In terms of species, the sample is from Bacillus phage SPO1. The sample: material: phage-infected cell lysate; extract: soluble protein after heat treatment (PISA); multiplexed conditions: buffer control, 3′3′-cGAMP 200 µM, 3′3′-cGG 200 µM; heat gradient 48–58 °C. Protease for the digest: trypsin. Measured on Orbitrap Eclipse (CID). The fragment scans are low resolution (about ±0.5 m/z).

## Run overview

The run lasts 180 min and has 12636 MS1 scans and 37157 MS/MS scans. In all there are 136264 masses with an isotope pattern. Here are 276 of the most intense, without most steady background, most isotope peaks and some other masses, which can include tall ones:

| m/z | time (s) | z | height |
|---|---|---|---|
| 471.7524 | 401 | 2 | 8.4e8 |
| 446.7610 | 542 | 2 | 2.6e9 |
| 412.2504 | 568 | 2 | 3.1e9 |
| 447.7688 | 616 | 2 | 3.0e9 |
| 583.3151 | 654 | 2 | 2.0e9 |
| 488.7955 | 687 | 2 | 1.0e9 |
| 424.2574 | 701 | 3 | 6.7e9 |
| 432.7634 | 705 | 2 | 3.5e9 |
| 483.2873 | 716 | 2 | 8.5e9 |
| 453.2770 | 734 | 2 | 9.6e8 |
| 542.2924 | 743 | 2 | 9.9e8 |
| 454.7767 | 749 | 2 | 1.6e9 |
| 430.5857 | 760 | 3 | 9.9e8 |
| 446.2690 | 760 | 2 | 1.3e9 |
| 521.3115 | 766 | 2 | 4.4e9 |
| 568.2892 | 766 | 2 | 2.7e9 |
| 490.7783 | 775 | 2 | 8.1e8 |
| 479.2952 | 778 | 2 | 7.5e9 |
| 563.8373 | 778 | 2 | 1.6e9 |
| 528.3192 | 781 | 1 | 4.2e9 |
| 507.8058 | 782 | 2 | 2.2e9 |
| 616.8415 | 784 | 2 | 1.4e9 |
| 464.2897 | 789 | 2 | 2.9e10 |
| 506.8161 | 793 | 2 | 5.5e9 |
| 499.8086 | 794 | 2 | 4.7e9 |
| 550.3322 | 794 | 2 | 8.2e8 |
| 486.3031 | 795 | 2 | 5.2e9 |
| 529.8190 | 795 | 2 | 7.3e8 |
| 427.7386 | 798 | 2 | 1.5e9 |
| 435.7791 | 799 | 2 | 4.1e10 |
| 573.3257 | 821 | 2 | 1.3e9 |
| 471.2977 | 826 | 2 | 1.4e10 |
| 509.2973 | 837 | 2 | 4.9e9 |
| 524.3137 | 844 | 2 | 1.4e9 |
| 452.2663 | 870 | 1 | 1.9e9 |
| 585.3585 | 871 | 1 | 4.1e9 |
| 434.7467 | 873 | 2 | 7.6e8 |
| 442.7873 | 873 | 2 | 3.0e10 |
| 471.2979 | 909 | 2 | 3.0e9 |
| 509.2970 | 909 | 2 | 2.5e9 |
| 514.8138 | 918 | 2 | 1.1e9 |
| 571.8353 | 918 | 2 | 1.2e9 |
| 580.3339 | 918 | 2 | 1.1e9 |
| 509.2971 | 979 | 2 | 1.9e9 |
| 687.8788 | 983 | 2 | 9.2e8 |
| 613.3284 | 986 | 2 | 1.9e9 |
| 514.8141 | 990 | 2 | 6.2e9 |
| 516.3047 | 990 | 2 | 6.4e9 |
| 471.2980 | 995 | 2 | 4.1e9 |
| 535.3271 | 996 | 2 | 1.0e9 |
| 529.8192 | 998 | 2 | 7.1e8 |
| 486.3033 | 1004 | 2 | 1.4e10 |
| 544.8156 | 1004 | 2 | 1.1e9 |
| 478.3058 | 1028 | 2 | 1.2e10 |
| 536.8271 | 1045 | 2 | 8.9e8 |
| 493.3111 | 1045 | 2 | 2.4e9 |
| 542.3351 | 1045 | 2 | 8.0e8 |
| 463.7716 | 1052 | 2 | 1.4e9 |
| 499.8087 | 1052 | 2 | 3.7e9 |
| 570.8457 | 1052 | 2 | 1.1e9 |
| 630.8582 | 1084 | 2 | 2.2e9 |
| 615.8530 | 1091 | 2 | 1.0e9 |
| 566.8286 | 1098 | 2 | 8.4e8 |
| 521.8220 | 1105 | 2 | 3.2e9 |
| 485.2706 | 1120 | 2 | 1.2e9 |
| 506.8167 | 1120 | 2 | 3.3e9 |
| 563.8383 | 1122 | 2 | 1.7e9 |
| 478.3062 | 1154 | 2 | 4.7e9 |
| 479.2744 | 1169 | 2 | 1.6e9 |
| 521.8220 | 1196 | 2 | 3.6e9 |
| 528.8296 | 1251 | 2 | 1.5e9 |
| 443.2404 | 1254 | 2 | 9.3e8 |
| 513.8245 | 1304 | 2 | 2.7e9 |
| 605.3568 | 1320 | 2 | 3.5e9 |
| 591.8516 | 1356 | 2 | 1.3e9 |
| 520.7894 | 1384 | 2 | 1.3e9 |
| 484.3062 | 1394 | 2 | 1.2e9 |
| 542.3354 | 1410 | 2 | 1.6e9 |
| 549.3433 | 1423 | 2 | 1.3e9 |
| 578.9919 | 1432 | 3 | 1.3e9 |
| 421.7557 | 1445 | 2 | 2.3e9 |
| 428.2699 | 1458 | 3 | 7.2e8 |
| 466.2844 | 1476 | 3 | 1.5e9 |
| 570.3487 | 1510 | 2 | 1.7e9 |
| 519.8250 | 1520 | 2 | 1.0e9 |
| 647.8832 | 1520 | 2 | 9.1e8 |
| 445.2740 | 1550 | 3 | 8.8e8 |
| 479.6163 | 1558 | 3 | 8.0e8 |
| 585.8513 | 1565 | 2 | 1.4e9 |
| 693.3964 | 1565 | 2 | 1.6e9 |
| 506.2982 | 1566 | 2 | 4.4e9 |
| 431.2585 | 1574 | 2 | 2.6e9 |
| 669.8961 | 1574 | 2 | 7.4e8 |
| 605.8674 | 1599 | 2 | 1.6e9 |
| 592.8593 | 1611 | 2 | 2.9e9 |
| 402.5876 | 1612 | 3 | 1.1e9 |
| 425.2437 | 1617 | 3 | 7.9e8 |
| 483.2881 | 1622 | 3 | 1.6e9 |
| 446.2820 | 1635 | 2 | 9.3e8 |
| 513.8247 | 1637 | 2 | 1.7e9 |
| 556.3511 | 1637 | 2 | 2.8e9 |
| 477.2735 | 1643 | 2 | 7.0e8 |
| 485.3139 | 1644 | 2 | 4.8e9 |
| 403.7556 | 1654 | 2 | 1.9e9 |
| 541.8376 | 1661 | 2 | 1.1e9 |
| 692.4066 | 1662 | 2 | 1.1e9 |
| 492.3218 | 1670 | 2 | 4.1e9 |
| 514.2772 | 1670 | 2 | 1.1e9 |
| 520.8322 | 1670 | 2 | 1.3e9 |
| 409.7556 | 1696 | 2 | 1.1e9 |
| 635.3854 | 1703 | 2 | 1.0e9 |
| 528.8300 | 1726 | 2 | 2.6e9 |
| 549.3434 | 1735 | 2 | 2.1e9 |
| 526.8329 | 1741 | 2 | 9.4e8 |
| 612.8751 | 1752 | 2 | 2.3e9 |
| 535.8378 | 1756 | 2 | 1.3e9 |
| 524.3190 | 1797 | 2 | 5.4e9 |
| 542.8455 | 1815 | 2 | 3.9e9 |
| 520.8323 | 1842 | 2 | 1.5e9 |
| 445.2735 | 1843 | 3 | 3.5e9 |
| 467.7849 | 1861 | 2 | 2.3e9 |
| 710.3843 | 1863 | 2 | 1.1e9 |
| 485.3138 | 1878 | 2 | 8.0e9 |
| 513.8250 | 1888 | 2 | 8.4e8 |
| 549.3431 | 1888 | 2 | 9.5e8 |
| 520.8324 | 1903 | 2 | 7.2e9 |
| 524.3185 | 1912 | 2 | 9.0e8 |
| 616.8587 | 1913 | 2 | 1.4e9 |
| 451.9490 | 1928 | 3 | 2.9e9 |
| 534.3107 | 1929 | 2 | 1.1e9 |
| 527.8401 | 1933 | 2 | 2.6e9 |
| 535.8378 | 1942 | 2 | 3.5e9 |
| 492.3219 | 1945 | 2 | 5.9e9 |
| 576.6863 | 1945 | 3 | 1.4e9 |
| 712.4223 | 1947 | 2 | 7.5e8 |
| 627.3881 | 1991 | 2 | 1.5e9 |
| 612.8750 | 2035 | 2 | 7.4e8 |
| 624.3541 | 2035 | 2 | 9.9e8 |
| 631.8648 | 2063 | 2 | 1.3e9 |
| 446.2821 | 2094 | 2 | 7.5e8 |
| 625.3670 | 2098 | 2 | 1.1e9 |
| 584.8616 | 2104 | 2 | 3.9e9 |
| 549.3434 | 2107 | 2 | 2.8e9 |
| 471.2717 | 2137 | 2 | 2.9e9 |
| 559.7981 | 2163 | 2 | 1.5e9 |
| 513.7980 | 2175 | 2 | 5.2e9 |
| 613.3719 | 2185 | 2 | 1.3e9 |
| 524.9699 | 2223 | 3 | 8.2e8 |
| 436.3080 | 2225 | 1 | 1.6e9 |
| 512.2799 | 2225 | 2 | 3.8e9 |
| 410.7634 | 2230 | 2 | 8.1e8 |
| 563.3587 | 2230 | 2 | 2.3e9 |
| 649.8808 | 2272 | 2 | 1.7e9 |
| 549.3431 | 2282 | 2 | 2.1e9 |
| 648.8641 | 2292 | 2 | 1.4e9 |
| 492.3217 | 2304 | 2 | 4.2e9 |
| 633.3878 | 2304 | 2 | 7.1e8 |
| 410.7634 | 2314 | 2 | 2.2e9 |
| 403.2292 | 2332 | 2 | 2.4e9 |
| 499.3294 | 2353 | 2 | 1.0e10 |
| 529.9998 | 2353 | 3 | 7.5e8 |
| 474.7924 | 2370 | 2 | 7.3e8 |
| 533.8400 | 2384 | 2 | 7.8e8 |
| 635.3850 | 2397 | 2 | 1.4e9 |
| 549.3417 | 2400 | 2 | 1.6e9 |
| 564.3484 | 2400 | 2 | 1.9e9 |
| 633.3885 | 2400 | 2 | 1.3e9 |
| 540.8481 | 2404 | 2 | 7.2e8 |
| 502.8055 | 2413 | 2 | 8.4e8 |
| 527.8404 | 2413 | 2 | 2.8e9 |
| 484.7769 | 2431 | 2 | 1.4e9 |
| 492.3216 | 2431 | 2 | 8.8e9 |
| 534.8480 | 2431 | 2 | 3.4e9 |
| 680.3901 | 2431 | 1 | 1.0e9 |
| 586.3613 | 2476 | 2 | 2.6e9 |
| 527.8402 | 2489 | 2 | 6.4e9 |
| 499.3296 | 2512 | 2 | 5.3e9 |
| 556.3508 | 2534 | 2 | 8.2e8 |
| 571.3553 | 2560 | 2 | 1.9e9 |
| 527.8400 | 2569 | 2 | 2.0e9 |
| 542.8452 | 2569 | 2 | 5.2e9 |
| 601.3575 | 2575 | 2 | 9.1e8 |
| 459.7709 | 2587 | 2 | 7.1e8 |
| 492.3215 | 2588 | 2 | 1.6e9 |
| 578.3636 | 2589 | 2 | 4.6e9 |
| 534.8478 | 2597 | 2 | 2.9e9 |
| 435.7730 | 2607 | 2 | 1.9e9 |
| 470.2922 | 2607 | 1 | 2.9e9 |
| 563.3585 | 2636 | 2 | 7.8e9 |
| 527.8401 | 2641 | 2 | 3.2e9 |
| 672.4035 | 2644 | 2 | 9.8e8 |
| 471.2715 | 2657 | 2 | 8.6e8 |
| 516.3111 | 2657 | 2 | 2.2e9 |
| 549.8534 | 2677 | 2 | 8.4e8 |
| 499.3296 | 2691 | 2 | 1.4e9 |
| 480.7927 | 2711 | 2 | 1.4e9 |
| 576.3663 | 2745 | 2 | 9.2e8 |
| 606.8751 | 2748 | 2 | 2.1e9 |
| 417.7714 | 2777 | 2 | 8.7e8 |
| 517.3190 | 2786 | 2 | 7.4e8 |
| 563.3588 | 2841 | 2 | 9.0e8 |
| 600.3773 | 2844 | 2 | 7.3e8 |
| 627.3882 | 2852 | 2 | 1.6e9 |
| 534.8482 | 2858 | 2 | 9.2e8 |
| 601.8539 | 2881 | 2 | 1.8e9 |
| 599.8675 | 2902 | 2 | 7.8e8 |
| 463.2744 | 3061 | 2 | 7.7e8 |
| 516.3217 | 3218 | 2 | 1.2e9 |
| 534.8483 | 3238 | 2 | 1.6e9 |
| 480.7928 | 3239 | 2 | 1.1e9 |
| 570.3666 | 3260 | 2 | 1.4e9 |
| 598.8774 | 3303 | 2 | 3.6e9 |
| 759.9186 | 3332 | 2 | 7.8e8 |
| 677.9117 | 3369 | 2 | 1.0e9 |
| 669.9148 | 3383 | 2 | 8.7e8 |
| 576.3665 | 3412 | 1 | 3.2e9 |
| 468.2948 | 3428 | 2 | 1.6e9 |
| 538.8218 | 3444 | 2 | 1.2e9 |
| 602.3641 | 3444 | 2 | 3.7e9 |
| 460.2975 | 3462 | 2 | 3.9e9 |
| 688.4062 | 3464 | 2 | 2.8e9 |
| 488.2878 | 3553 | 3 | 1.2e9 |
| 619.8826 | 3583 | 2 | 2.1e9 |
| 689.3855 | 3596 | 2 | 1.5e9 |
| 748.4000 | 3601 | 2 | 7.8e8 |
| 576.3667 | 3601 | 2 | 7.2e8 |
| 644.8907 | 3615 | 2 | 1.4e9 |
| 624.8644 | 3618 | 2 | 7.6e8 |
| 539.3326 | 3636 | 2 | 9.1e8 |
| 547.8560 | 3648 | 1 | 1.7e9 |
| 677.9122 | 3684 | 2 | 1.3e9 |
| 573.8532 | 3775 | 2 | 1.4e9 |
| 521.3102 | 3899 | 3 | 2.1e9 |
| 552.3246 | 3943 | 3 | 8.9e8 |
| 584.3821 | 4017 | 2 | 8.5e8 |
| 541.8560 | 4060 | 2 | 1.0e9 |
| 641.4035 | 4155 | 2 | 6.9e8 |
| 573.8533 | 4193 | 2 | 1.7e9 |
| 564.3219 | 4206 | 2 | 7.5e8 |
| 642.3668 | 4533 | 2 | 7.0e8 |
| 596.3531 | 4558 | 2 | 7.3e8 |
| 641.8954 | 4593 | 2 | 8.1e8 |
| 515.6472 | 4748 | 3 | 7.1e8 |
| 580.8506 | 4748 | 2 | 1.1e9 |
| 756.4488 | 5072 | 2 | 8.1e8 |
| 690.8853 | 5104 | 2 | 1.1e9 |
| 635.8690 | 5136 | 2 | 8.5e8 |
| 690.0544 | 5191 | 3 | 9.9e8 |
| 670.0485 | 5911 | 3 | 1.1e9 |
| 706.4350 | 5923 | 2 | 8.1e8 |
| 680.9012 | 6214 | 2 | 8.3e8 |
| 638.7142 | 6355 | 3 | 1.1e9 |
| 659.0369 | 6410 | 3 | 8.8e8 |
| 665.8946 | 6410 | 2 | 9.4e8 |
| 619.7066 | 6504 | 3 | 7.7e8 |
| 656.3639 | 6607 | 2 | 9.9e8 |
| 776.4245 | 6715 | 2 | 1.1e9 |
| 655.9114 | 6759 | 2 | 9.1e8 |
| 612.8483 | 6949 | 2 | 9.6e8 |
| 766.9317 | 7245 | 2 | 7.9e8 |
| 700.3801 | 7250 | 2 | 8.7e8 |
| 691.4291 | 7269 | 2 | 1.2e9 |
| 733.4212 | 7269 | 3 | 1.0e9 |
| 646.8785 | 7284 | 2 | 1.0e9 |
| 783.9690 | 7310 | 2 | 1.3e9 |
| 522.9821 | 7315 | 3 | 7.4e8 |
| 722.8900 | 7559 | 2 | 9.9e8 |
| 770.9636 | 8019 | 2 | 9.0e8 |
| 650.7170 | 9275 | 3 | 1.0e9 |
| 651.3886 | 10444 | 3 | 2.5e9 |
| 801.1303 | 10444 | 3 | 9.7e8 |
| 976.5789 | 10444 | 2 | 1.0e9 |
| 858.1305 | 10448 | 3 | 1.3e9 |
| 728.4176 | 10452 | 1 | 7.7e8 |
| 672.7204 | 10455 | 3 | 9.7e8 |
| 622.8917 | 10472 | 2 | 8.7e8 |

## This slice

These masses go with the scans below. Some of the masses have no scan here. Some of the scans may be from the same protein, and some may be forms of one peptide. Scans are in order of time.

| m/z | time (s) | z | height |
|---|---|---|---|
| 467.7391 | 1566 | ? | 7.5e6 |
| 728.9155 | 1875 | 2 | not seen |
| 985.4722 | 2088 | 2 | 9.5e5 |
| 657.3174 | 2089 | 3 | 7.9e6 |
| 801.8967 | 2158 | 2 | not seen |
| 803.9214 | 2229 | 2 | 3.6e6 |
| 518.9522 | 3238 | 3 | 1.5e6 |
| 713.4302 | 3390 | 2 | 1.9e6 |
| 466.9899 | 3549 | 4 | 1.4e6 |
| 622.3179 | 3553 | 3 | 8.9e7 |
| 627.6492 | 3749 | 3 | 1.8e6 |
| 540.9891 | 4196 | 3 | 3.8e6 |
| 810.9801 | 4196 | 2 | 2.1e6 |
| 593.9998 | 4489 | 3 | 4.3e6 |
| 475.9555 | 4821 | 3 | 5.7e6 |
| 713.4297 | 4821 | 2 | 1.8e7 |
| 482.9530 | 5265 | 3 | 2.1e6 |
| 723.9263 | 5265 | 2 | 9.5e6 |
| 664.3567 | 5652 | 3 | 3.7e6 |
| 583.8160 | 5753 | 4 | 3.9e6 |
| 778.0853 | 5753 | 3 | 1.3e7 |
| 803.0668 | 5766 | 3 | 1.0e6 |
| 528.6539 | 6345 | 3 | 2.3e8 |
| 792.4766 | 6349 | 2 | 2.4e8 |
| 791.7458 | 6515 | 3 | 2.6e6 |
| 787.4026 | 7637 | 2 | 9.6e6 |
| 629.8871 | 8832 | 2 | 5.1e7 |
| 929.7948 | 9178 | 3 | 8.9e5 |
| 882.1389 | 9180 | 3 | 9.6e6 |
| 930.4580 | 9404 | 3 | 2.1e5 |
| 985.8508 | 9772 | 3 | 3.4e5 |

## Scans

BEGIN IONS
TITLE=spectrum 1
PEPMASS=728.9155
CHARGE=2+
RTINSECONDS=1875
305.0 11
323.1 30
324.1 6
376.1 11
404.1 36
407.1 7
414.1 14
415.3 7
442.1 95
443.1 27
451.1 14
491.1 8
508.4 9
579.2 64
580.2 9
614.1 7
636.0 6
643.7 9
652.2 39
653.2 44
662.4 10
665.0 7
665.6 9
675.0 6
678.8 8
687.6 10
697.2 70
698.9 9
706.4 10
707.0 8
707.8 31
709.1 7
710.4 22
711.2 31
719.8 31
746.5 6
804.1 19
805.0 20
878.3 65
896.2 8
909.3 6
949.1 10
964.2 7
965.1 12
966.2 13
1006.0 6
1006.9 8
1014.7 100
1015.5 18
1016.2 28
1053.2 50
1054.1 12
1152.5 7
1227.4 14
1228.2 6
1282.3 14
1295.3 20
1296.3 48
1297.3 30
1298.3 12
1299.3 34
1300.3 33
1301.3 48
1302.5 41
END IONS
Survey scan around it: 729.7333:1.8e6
Ions assigned: 451.1: y1 +K(+304.21), 508.4: y2 +G, 579.2: y3 +A, 909.3: y7, 966.2: y8 +G, 1053.2: y9 +S, 404.1: b1 +(+304.21)-V, 662.4: b5, 878.3: b7 +TD, 376.1: a1, 719.8: prec-H2O++, 580.2: y3 M+1, 1054.1: y9 M+1
Rank 1: (+304.21)-VSGGGTDAGK(+304.21) 0.99

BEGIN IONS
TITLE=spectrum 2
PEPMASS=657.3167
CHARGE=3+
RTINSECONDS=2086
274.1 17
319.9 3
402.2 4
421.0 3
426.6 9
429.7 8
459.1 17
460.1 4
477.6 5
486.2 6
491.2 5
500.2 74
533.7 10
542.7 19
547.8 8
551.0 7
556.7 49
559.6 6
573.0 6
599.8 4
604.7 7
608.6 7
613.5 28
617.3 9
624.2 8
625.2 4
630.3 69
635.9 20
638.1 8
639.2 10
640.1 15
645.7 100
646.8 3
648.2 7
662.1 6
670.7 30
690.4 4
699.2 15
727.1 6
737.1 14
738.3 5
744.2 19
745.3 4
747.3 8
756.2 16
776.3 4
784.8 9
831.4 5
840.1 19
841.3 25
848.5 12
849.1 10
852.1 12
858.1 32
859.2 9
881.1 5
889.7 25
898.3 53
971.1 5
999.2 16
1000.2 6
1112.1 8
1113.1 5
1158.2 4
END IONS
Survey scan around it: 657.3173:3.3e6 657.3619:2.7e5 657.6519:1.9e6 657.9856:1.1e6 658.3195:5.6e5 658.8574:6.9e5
Ions assigned: 274.1: y2 +VR, 402.2: y3 +Q, 459.1: y4 +G, 573.0: y5 +N, 630.3: y6 +G, 744.2: y7 +N, 858.1: y8 +N, 429.7: y8++, 486.2: y9++ +I, 559.6: y10++ +M(+15.99), 617.3: y11++ +D, 491.2: b2 +(+304.21)-GE, 638.1: b3 +M(+15.99), 737.1: b4 +V, 852.1: b5 +D, 426.6: b5++, 999.2: b6 +M(+15.99), 500.2: b6++, 556.7: b7++ +I, 613.5: b8++ +N, 670.7: b9++ +N, 699.2: b10++ +G, 756.2: b11++ +N, 784.8: b12++ +G, 849.1: b13++ +Q, 898.3: b14++ +V, 727.1: y7-NH3, 547.8: b7-H2O++, 604.7: b8-H2O++, 747.3: b11-H2O++, 460.1: y4 M+1, 745.3: y7 M+1, 859.2: y8 M+1, 1000.2: b6 M+1
Rank 1: (+304.21)-GEM(+15.99)VDM(+15.99)INNGNGQVR 0.99

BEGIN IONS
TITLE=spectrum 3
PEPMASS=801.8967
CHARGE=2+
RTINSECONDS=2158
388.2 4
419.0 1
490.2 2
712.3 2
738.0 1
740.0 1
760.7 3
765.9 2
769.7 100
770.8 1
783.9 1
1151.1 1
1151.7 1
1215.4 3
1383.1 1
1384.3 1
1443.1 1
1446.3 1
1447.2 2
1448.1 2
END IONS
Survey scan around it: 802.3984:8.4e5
Ions assigned: 388.2: y3 +VNR, 490.2: b2 +(+304.21)-NA, 1215.4: b9
Rank 1: (+304.21)-NASYGM(+15.99)VGDVNR 0.90

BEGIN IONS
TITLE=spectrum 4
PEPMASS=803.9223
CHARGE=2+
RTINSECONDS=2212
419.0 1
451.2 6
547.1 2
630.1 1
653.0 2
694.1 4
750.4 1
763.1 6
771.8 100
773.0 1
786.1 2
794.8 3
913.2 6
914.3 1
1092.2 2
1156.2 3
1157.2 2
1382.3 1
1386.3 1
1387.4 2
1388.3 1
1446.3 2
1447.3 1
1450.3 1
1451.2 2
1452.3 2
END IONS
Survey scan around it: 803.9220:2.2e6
Ions assigned: 451.2: y1 +K(+304.21), 913.2: y5, 547.1: b3 +(+304.21)-NGA, 694.1: b4 +M(+15.99), 1156.2: b8, 763.1: a5, 794.8: prec-H2O++, 914.3: y5 M+1, 1157.2: b8 M+1
Rank 1: (+304.21)-NGAM(+15.99)PYSDK(+304.21) 0.90

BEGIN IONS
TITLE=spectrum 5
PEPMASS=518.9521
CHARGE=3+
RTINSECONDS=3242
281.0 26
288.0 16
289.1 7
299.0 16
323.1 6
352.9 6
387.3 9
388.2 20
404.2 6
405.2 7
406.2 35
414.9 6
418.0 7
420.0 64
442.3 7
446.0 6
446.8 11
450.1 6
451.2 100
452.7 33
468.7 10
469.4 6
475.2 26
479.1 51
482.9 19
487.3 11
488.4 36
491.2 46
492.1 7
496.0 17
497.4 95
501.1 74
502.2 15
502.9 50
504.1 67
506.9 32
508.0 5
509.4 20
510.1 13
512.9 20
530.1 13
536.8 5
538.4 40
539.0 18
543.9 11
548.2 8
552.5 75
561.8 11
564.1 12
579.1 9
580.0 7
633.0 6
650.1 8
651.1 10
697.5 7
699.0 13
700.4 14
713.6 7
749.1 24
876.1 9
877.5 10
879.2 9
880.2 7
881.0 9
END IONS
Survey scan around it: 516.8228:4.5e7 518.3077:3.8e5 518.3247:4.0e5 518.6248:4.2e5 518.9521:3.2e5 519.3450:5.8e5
Ions assigned: nothing assigned
Rank 1: not identified

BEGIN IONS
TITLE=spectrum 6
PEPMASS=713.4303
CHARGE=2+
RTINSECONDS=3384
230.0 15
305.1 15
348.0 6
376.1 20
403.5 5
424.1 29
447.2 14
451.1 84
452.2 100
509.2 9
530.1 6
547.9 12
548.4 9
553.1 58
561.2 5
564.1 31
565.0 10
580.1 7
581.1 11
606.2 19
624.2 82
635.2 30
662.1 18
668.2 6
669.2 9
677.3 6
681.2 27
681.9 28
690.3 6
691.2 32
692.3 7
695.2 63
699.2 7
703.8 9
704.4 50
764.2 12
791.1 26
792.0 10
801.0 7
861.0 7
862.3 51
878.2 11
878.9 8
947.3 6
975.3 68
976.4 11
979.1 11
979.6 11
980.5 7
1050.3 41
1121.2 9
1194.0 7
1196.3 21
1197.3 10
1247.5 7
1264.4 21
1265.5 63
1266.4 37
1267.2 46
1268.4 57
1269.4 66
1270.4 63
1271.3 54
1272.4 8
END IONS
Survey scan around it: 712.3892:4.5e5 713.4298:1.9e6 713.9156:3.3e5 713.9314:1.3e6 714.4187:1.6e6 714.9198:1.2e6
Ions assigned: 451.1: y1 +K(+304.21), 791.1: y4 +LIN, 878.2: y5 +S, 1050.3: y7 +DG, 376.1: b1 +(+304.21)-A, 547.9: b3 +DG, 635.2: b4 +S, 975.3: b7 +LIN, 530.1: b3-H2O, 348.0: a1, 947.3: a7, 704.4: prec-H2O++, 792.0: y4 M+1, 976.4: b7 M+1
Rank 1: (+304.21)-ADGSLINK(+304.21) 0.75; else (+304.21)-ADGSLNIK(+304.21) 0.05; else anything else 0.20

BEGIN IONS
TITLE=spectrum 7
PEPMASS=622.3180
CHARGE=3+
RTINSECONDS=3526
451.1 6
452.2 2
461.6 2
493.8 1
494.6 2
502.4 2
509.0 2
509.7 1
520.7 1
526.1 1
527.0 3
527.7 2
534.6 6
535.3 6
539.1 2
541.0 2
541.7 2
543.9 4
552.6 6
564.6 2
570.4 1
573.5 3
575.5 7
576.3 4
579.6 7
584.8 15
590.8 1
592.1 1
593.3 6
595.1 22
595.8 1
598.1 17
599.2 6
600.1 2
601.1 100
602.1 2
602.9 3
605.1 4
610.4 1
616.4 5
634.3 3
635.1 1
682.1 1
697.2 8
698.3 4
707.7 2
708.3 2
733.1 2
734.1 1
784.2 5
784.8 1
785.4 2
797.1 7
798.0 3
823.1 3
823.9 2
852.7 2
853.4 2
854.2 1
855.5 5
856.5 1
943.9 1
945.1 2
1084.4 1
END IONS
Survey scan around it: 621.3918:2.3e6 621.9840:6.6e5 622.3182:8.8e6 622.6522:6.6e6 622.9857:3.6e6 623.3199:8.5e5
Ions assigned: 451.1: y1 +K(+304.21), 598.1: y2 +F, 697.2: y3 +V, 784.2: y4 +S, 534.6: y6++ +M(+15.99)H, 797.1: b4, 541.0: b6++ +M(+15.99)H, 584.8: b7++ +S, 634.3: b8++ +V, 452.2: y1 M+1, 599.2: y2 M+1, 698.3: y3 M+1, 798.0: b4 M+1
Rank 1: (+304.21)-TM(+15.99)EDM(+15.99)HSVFK(+304.21) 0.99

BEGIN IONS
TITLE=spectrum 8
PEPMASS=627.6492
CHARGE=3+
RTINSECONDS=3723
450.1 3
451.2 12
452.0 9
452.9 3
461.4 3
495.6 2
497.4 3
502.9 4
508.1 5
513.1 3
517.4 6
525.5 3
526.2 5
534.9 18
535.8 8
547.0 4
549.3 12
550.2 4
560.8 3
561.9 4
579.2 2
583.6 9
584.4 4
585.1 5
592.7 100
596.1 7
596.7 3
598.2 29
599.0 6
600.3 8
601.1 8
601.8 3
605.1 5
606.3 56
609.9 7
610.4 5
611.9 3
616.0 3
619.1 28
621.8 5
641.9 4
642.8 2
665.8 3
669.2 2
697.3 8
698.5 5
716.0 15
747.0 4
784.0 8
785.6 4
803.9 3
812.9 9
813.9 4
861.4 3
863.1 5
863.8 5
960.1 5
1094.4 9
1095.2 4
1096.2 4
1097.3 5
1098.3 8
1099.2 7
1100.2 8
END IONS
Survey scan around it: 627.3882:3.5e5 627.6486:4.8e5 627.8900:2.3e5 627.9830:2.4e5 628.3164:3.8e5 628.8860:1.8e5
Relative to scan 7, this peptide measures about 15.99 Da heavier. Recurring here: that scan's y1, y2, y3 and y6++. Shifted by that mass, divided by the ion's charge: that scan's b4 to 812.9, b6++ to 549.3.
Ions assigned: 451.2: y1 +K(+304.21), 598.2: y2 +F, 697.3: y3 +V, 534.9: y6++ +M(+15.99)HS, 812.9: b4, 960.1: b5 +M(+15.99), 1097.3: b6 +H, 549.3: b6++, 716.0: b9++ +SVF, 592.7: b7++ or y7++, 599.0: y2 M+1, 698.5: y3 M+1, 813.9: b4 M+1
Rank 1: (+304.21)-TM(+31.99)EDM(+15.99)HSVFK(+304.21) 0.85; else anything else 0.15

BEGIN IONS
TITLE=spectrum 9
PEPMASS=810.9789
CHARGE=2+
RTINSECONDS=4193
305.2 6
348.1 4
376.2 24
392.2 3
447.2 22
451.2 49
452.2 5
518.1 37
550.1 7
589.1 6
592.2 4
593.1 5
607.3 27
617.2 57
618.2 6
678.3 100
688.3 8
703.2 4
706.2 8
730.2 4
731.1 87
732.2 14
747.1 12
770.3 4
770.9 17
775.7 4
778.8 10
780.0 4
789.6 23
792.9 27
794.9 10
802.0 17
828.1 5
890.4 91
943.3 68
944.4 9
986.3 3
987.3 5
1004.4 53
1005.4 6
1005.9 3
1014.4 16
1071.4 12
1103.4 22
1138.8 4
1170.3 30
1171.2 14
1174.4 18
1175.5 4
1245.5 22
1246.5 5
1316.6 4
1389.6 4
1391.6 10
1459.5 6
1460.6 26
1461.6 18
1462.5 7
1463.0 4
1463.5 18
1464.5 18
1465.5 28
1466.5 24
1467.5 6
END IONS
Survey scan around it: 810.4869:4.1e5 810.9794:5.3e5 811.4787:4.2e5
Ions assigned: 451.2: y1 +K(+304.21), 550.1: y2 +V, 607.3: y3 +G, 678.3: y4 +A, 890.4: y6 +PD, 1004.4: y7 +N, 1103.4: y8 +V, 1174.4: y9 +A, 1245.5: y10 +A, 376.2: b1 +(+304.21)-A, 447.2: b2 +A, 518.1: b3 +A, 617.2: b4 +V, 731.1: b5 +N, 943.3: b7 +PD, 1014.4: b8 +A, 1071.4: b9 +G, 1170.3: b10 +V, 987.3: y7-NH3, 348.1: a1, 703.2: a5, 802.0: prec-H2O++, 452.2: y1 M+1, 618.2: b4 M+1, 732.2: b5 M+1, 944.4: b7 M+1, 1005.4: y7 M+1, 1171.2: b10 M+1, 1175.5: y9 M+1, 1246.5: y10 M+1
Rank 1: (+304.21)-AAAVNPDAGVK(+304.21) 0.99

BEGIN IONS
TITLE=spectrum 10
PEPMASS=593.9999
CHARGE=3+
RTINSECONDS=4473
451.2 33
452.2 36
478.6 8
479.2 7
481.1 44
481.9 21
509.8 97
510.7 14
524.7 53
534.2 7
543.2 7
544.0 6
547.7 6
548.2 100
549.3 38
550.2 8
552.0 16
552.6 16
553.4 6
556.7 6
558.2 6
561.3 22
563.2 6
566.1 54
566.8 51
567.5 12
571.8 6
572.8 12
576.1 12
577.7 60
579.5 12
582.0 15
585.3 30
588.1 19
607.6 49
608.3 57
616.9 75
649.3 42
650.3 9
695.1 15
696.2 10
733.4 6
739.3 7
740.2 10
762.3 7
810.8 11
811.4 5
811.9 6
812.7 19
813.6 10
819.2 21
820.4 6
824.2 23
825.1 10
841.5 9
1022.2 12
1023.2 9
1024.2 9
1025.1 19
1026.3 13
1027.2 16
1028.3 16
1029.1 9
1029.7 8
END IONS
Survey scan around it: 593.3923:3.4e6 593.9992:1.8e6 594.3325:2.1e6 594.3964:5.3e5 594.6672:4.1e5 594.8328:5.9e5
Ions assigned: 451.2: y1 +K(+304.21), 548.2: y2 +P, 649.3: y3 +T, 762.3: y4 +I, 819.2: y5 +G, 478.6: y6++ +H, 543.2: y7++ +E, 452.2: b1 +(+304.21)-F, 695.1: b3 +NE, 824.2: b4 +E, 481.1: b5++ +H, 509.8: b6++ +G, 566.8: b7++ +I, 616.9: b8++ +T, 534.2: y7-H2O++, 588.1: prec-H2O+++, 549.3: y2 M+1, 650.3: y3 M+1, 820.4: y5 M+1, 825.1: b4 M+1
Rank 1: (+304.21)-FNEEHGITPK(+304.21) 0.99

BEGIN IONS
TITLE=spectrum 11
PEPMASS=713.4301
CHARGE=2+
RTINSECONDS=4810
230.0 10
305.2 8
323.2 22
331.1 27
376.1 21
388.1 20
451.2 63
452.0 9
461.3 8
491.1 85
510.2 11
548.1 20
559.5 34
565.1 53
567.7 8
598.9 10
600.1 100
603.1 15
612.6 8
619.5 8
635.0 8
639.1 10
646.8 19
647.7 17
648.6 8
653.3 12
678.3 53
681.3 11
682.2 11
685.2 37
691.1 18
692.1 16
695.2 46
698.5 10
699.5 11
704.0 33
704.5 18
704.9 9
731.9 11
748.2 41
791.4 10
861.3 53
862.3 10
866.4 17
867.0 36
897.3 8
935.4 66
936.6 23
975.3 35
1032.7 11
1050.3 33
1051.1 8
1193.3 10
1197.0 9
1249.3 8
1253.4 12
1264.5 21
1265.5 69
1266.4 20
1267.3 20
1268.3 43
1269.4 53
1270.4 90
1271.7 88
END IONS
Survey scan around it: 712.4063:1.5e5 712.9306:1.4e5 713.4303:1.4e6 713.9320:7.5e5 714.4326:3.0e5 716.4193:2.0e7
Ions assigned: 451.2: y1 +K(+304.21), 565.1: y2 +N, 678.3: y3 +I, 791.4: y4 +L, 935.4: y6 +GS, 1050.3: y7 +D, 376.1: b1 +(+304.21)-A, 491.1: b2 +D, 548.1: b3 +G, 748.2: b5 +SL, 861.3: b6 +I, 975.3: b7 +N, 704.0: prec-H2O++, 452.0: y1 M+1, 862.3: b6 M+1, 936.6: y6 M+1
Rank 1: (+304.21)-ADGSLINK(+304.21) 0.99

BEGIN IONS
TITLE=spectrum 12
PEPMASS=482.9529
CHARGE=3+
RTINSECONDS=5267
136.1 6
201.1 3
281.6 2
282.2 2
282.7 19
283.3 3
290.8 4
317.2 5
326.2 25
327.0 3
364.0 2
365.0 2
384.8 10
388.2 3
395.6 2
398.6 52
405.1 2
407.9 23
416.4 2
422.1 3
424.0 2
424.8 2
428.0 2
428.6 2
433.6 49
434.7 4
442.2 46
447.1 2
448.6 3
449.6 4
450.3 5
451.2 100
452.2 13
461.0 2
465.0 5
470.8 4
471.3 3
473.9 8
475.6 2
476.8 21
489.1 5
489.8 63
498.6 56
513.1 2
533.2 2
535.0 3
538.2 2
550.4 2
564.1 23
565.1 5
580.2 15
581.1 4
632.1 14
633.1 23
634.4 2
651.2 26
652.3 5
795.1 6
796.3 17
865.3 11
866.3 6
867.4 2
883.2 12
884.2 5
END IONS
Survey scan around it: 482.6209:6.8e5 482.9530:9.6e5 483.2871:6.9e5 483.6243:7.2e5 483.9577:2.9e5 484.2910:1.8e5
Ions assigned: 451.2: y1 +K(+304.21), 564.1: y2 +L, 282.7: y2++, 651.2: y3 +S, 326.2: y3++, 407.9: y4++ +Y, 465.0: y5++ +D, 633.1: b3 +(+304.21)-VND, 796.3: b4 +Y, 398.6: b4++, 883.2: b5 +S, 442.2: b5++, 498.6: b6++ +L, 865.3: b5-H2O, 489.8: b6-H2O++, 476.8: prec-H2O+++, 136.1: Y immonium, 452.2: y1 M+1, 565.1: y2 M+1, 652.3: y3 M+1, 866.3: b5-H2O M+1, 884.2: b5 M+1
Rank 1: (+304.21)-VNDYSLK(+304.21) 0.99

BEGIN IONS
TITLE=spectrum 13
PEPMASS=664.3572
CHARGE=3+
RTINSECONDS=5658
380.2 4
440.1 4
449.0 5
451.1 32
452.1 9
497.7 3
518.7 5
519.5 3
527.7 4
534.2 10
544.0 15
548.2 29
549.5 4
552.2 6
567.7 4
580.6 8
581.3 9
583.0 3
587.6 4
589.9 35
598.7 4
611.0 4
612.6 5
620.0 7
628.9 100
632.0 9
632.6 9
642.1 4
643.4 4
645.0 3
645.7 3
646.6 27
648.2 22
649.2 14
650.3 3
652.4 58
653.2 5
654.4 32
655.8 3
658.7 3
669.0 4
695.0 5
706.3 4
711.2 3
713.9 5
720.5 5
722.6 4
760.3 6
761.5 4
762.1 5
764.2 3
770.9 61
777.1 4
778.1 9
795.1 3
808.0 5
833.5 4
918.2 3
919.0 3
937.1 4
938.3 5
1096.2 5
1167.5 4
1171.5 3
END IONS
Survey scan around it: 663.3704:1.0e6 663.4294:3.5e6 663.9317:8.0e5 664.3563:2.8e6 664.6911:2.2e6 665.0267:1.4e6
Ions assigned: 451.1: y1 +K(+304.21), 552.2: y2 +T, 527.7: y7++, 695.0: b3 +(+304.21)-ENF, 770.9: b11++, 534.2: y2-H2O, 648.2: y3-H2O, 589.9: b8-H2O++, 654.4: b9-H2O++, 548.2: b7++ or b2, 452.1: y1 M+1
Rank 1: (+304.21)-ENFIEGTTENTK(+304.21) 0.75; else anything else 0.25
Protein: Gp34.72 (34.72, B6V313), if the peptide is right

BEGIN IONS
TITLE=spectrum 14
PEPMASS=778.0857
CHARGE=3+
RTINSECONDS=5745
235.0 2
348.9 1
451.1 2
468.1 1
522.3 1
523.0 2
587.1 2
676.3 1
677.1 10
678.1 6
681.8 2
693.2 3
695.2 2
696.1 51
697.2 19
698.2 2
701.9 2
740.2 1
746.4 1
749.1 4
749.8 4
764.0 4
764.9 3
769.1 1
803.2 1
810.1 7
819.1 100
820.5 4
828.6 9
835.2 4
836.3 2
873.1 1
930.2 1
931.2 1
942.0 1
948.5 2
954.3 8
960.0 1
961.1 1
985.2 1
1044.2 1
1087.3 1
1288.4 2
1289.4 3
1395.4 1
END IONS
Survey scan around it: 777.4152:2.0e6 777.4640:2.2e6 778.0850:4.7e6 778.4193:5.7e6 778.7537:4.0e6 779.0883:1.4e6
Ions assigned: 451.1: y1 +K(+304.21), 677.1: y3 +PE, 835.2: y5 +AS, 1288.4: y9, 701.9: y10++ +N, 696.1: b3 +(+304.21)-YID, 523.0: b6++ +PHN, 749.1: b10++, 828.6: b12++ +AS, 819.1: y12++ or b12-H2O++, 697.2: b3 M+1, 836.3: y5 M+1
Rank 1: (+304.21)-YIDPHNPDQLASPEK(+304.21) 0.99

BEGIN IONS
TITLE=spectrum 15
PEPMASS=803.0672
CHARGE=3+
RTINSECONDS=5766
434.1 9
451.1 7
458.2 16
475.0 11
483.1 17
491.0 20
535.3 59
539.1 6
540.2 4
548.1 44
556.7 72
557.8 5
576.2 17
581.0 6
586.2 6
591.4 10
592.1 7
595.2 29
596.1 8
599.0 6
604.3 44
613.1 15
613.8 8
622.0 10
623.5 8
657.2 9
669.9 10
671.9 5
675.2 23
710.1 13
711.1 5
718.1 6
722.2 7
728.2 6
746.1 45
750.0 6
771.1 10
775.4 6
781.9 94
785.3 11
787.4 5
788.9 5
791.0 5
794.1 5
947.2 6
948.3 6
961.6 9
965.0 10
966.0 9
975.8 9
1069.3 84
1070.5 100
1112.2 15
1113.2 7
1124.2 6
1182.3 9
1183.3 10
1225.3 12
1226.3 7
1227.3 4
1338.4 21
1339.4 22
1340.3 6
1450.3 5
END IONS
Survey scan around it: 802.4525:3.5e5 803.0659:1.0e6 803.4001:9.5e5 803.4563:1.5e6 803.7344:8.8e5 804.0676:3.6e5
Ions assigned: 458.2: y4, 595.2: y5 +H, 710.1: y6 +D, 1069.3: y9 +PYV, 535.3: y9++, 1182.3: y10 +L, 591.4: y10++, 622.0: b3 +(+304.21)-STE, 965.0: b6 +NND, 483.1: b6++, 1112.2: b7 +M(+15.99), 556.7: b7++, 1225.3: b8 +I, 613.1: b8++, 1338.4: b9 +L, 669.9: b9++, 975.8: b14++, 475.0: b2-H2O, 947.2: b6-H2O, 604.3: b3-H2O or b8-H2O++, 596.1: y5 M+1, 711.1: y6 M+1, 1113.2: b7 M+1, 1226.3: b8 M+1, 1339.4: b9 M+1
Rank 1: (+304.21)-STENNDM(+15.99)ILPYVDHPVSR 0.90
Protein: Gp34.72 (34.72, B6V313)

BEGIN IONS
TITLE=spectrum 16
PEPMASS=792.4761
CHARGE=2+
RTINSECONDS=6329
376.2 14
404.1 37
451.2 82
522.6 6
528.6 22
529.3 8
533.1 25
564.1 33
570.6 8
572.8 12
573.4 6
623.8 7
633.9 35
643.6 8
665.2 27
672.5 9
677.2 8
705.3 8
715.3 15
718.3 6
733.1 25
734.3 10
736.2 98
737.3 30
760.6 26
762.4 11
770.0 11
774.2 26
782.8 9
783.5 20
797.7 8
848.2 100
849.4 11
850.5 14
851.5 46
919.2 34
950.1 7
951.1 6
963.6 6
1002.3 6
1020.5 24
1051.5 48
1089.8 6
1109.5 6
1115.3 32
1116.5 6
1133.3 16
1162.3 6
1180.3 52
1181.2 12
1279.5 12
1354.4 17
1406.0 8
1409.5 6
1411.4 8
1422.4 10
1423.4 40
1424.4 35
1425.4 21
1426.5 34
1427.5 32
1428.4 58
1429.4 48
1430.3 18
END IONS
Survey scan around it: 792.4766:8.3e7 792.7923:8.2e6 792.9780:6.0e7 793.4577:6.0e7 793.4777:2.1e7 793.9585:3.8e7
Ions assigned: 451.2: y1 +K(+304.21), 564.1: y2 +L, 665.2: y3 +T, 736.2: y4 +A, 851.5: y5 +D, 1051.5: y7 +TV, 1180.3: y8 +E, 404.1: b1 +(+304.21)-V, 533.1: b2 +E, 633.9: b3 +T, 733.1: b4 +V, 848.2: b5 +D, 919.2: b6 +A, 1020.5: b7 +T, 1133.3: b8 +L, 718.3: y4-H2O, 1162.3: y8-H2O, 715.3: b4-H2O, 1002.3: b7-H2O, 376.2: a1, 705.3: a4, 783.5: prec-H2O++, 734.3: b4 M+1, 737.3: y4 M+1, 849.4: b5 M+1, 1181.2: y8 M+1
Rank 1: (+304.21)-VETVDATLK(+304.21) 0.99

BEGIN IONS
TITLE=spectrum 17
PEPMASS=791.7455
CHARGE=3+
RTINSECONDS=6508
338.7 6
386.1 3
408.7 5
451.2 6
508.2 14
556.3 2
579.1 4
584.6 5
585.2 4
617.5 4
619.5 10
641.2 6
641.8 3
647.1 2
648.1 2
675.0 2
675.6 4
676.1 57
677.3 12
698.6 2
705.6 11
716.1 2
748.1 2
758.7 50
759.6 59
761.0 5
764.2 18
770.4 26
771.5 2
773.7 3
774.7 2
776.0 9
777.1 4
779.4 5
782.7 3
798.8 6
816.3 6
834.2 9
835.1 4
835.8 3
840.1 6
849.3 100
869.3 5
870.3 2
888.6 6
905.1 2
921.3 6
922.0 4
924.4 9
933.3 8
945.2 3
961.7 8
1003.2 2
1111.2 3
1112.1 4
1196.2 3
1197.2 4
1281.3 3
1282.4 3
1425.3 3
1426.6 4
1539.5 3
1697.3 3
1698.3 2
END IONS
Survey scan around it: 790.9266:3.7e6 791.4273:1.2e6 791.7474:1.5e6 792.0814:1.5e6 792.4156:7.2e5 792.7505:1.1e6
Ions assigned: 451.2: y1 +K(+304.21), 508.2: y2 +G, 579.1: y3 +A, 676.1: y4 +P, 338.7: y4++, 834.2: y6 +GT, 869.3: b5, 584.6: b8++ +LEG, 1281.3: b9 +L, 641.2: b9++, 705.6: b10++ +E, 1539.5: b11 +E, 770.4: b11++, 798.8: b12++ +G, 849.3: b13++ +T, 933.3: b15++ +PA, 816.3: y6-H2O, 924.4: b15-H2O++, 677.3: y4 M+1, 835.1: y6 M+1, 870.3: b5 M+1
Rank 1: (+304.21)-M(+15.99)M(+15.99)QAALEGLEEGTPAGK(+304.21) 0.99

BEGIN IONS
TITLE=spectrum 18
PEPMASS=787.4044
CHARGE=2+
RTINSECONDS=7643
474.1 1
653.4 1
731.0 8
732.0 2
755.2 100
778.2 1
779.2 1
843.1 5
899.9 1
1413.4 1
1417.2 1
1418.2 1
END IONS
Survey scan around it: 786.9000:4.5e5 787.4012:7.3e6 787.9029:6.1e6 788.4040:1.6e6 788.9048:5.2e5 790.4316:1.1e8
Ions assigned: 474.1: y3 +WLR, 731.0: y5 +QE, 843.1: b4, 732.0: y5 M+1
Rank 1: (+304.21)-M(+15.99)YLDQEWLR 0.50; else anything else 0.50
Protein: Gp34.72 (34.72, B6V313), if the peptide is right

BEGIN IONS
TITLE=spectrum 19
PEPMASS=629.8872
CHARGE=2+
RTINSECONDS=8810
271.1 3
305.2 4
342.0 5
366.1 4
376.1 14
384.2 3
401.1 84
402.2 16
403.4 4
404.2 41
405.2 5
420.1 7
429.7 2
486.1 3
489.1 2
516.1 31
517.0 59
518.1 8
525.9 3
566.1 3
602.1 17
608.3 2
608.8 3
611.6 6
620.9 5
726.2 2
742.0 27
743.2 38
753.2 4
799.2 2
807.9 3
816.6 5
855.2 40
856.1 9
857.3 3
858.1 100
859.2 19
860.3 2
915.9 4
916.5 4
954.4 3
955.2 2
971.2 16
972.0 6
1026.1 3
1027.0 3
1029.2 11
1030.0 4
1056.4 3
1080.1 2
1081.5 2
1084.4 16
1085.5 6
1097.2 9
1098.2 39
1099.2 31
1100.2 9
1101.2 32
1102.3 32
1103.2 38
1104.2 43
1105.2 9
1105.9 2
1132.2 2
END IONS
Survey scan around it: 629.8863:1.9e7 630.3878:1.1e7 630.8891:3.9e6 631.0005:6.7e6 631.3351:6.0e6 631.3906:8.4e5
Ions assigned: 401.1: y3 +LLR, 516.1: y4 +D, 742.0: y6 +PE, 855.2: y7 +L, 404.2: b1 +(+304.21)-V, 517.0: b2 +L, 743.2: b4 +PE, 858.1: b5 +D, 971.2: b6 +L, 1084.4: b7 +L, 376.1: a1, 489.1: a2, 1056.4: a7, 402.2: y3 M+1, 405.2: b1 M+1, 518.1: b2 M+1, 856.1: y7 M+1, 859.2: b5 M+1, 972.0: b6 M+1, 1085.5: b7 M+1
Rank 1: (+304.21)-VLPEDLLR 0.99

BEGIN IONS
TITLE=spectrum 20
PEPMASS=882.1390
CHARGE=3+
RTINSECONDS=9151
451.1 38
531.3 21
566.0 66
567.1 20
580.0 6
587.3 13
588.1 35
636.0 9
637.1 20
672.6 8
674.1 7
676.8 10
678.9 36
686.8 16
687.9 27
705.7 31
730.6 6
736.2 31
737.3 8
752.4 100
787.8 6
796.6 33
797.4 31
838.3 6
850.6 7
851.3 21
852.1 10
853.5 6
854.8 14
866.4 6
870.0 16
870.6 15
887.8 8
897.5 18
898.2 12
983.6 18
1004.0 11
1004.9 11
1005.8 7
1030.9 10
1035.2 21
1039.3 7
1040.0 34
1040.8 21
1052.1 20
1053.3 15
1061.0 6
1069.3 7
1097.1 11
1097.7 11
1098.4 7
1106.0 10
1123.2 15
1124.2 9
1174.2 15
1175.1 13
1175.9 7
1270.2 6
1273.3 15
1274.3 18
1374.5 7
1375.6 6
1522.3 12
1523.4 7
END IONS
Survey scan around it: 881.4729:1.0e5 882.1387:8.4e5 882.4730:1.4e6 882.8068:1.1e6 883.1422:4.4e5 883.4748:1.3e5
Ions assigned: 451.1: y1 +K(+304.21), 566.0: y2 +D, 678.9: y3 +L, 736.2: y4 +G, 851.3: y5 +D, 1052.1: y7 +NS, 1123.2: y8 +A, 1270.2: y9 +F, 1174.2: b9, 1273.3: b10 +V, 637.1: b10++, 1374.5: b11 +T, 796.6: b13++ +FA, 853.5: b14++ +N, 897.5: b15++ +S, 983.6: b17++ +DG, 1040.0: b18++ +L, 1097.7: b19++ +D, 1035.2: y7-NH3, 752.4: b12-H2O++, 787.8: b13-H2O++, 1030.9: b18-H2O++, 567.1: y2 M+1, 737.3: y4 M+1, 852.1: y5 M+1, 1053.3: y7 M+1, 1124.2: y8 M+1, 1175.1: b9 M+1, 1375.6: b11 M+1
Rank 1: (+304.21)-TQDGGQIGIVTFANSDGLDK(+304.21) 0.99

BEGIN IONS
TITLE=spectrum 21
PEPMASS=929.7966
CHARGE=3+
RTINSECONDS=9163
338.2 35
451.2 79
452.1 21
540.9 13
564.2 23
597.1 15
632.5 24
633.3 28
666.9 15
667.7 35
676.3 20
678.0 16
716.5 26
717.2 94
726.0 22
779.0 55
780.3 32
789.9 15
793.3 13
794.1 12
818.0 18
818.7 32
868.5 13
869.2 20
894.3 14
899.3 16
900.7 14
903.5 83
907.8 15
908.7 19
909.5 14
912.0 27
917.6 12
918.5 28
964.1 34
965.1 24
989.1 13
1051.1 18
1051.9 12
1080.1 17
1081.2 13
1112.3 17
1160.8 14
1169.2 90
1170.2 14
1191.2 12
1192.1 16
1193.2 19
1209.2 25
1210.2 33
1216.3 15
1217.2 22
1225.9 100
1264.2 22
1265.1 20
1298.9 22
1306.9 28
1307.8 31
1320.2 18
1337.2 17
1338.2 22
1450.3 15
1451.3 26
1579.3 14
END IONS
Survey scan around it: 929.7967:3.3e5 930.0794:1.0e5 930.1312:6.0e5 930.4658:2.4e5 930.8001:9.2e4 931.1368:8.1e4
Ions assigned: 338.2: y2 +YR, 451.2: y3 +L, 564.2: y4 +I, 793.3: y7 +GGD, 964.1: y9 +GN, 1051.1: y10 +S, 1209.2: y12 +GT, 678.0: b3 +(+304.21)-DEE, 779.0: b4 +T, 1080.1: b7 +PGF, 1193.2: b8 +L, 789.9: b12++, 818.7: b13++ +G, 869.2: b14++ +T, 1112.3: b20++, 1169.2: b21++ +I, 1225.9: b22++ +L, 1306.9: b23++ +Y, 903.5: b15-H2O++, 1216.3: b22-H2O++, 452.1: y3 M+1, 965.1: y9 M+1, 1051.9: y10 M+1, 1081.2: b7 M+1
Rank 1: (+304.21)-DEETPGFLASVQGTSGNGGDILYR 0.99

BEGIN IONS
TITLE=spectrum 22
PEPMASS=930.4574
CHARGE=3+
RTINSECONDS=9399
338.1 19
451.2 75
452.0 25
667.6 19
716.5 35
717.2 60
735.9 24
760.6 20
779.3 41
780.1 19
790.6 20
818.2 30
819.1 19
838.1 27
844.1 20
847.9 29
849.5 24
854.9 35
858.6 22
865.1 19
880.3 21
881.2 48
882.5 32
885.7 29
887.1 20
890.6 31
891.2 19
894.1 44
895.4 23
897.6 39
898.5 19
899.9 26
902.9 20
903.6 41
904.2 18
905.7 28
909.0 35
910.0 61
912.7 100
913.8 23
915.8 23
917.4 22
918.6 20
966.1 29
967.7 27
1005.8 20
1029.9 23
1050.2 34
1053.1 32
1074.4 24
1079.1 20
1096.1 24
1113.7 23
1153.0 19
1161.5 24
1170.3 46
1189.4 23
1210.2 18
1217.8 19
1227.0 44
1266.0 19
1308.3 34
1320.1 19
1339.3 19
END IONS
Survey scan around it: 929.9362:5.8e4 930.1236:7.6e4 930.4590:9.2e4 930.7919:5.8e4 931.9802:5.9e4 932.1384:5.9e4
Ions assigned: nothing assigned
Rank 1: unidentified

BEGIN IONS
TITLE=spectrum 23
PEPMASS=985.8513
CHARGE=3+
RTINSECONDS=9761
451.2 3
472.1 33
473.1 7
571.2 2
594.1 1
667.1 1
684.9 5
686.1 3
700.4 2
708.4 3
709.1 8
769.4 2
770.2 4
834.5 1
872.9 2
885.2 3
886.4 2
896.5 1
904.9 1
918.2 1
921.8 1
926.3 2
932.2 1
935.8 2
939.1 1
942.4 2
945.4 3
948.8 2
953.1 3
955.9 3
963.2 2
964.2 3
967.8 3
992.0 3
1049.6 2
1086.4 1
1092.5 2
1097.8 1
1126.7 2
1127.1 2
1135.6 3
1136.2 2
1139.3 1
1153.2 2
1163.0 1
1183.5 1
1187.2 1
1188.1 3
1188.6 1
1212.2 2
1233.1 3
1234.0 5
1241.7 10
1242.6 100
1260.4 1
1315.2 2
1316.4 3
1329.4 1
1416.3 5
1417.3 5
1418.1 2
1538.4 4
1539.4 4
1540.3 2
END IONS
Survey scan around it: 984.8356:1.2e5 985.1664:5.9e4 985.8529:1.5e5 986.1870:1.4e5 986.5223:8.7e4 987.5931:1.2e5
Ions assigned: 472.1: y4, 684.9: y6 +NV, 885.2: y8 +SI, 1538.4: y14, 1416.3: b10, 992.0: b15++, 1135.6: b18++ +SSI, 1242.6: b20++ +NV, 926.3: b14-H2O++, 1233.1: b20-H2O++, 473.1: y4 M+1, 886.4: y8 M+1, 1417.3: b10 M+1, 1539.4: y14 M+1
Rank 1: (+304.21)-VTVEYYGAQTPLN(+0.98)QLSSINVPEAR with an M+1 precursor 0.35; else (+304.21)-VTVEYYGAQTPLNQLSSIN(+0.98)VPEAR with an M+1 precursor 0.15; else (+304.21)-VTVEYYGAQ(+0.98)TPLNQLSSINVPEAR with an M+1 precursor 0.10; else (+304.21)-VTVEYYGAQTPLNQ(+0.98)LSSINVPEAR with an M+1 precursor 0.10; else anything else 0.30

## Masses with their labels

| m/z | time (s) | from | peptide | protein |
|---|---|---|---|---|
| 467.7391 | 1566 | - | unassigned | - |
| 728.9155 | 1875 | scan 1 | (+304.21)-VSGGGTDAGK(+304.21) | - |
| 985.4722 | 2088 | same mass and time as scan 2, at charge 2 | (+304.21)-GEM(+15.99)VDM(+15.99)INNGNGQVR | - |
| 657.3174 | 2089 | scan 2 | (+304.21)-GEM(+15.99)VDM(+15.99)INNGNGQVR | - |
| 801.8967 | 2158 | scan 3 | (+304.21)-NASYGM(+15.99)VGDVNR | - |
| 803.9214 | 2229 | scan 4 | (+304.21)-NGAM(+15.99)PYSDK(+304.21) | - |
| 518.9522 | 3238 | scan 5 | unassigned | - |
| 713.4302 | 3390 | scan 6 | (+304.21)-ADGSLINK(+304.21) (uncertain) | - |
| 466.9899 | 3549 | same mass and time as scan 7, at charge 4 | (+304.21)-TM(+15.99)EDM(+15.99)HSVFK(+304.21) | - |
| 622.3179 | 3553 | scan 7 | (+304.21)-TM(+15.99)EDM(+15.99)HSVFK(+304.21) | - |
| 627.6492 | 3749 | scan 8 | (+304.21)-TM(+31.99)EDM(+15.99)HSVFK(+304.21) | - |
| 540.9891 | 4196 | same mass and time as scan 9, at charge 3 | (+304.21)-AAAVNPDAGVK(+304.21) | - |
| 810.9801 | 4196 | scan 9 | (+304.21)-AAAVNPDAGVK(+304.21) | - |
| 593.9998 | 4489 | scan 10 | (+304.21)-FNEEHGITPK(+304.21) | - |
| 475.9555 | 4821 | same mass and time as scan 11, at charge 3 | (+304.21)-ADGSLINK(+304.21) | - |
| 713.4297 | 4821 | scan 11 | (+304.21)-ADGSLINK(+304.21) | - |
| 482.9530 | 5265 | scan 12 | (+304.21)-VNDYSLK(+304.21) | - |
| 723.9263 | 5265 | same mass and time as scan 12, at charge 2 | (+304.21)-VNDYSLK(+304.21) | - |
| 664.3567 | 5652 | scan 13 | (+304.21)-ENFIEGTTENTK(+304.21) (uncertain) | Gp34.72 (B6V313), if the peptide is right |
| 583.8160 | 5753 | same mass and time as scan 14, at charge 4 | (+304.21)-YIDPHNPDQLASPEK(+304.21) | - |
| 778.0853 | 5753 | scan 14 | (+304.21)-YIDPHNPDQLASPEK(+304.21) | - |
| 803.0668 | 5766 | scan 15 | (+304.21)-STENNDM(+15.99)ILPYVDHPVSR | Gp34.72 (B6V313) |
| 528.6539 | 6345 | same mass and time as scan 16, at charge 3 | (+304.21)-VETVDATLK(+304.21) | - |
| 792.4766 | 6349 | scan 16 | (+304.21)-VETVDATLK(+304.21) | - |
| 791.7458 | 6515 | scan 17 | (+304.21)-M(+15.99)M(+15.99)QAALEGLEEGTPAGK(+304.21) | - |
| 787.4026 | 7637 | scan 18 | (+304.21)-M(+15.99)YLDQEWLR (uncertain) | Gp34.72 (B6V313), if the peptide is right |
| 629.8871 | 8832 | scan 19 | (+304.21)-VLPEDLLR | - |
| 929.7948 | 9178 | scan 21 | (+304.21)-DEETPGFLASVQGTSGNGGDILYR | - |
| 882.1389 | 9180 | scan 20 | (+304.21)-TQDGGQIGIVTFANSDGLDK(+304.21) | - |
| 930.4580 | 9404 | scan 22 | unassigned | - |
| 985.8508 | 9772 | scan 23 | (+304.21)-VTVEYYGAQTPLN(+0.98)QLSSINVPEAR with an M+1 precursor (only a guess) | - |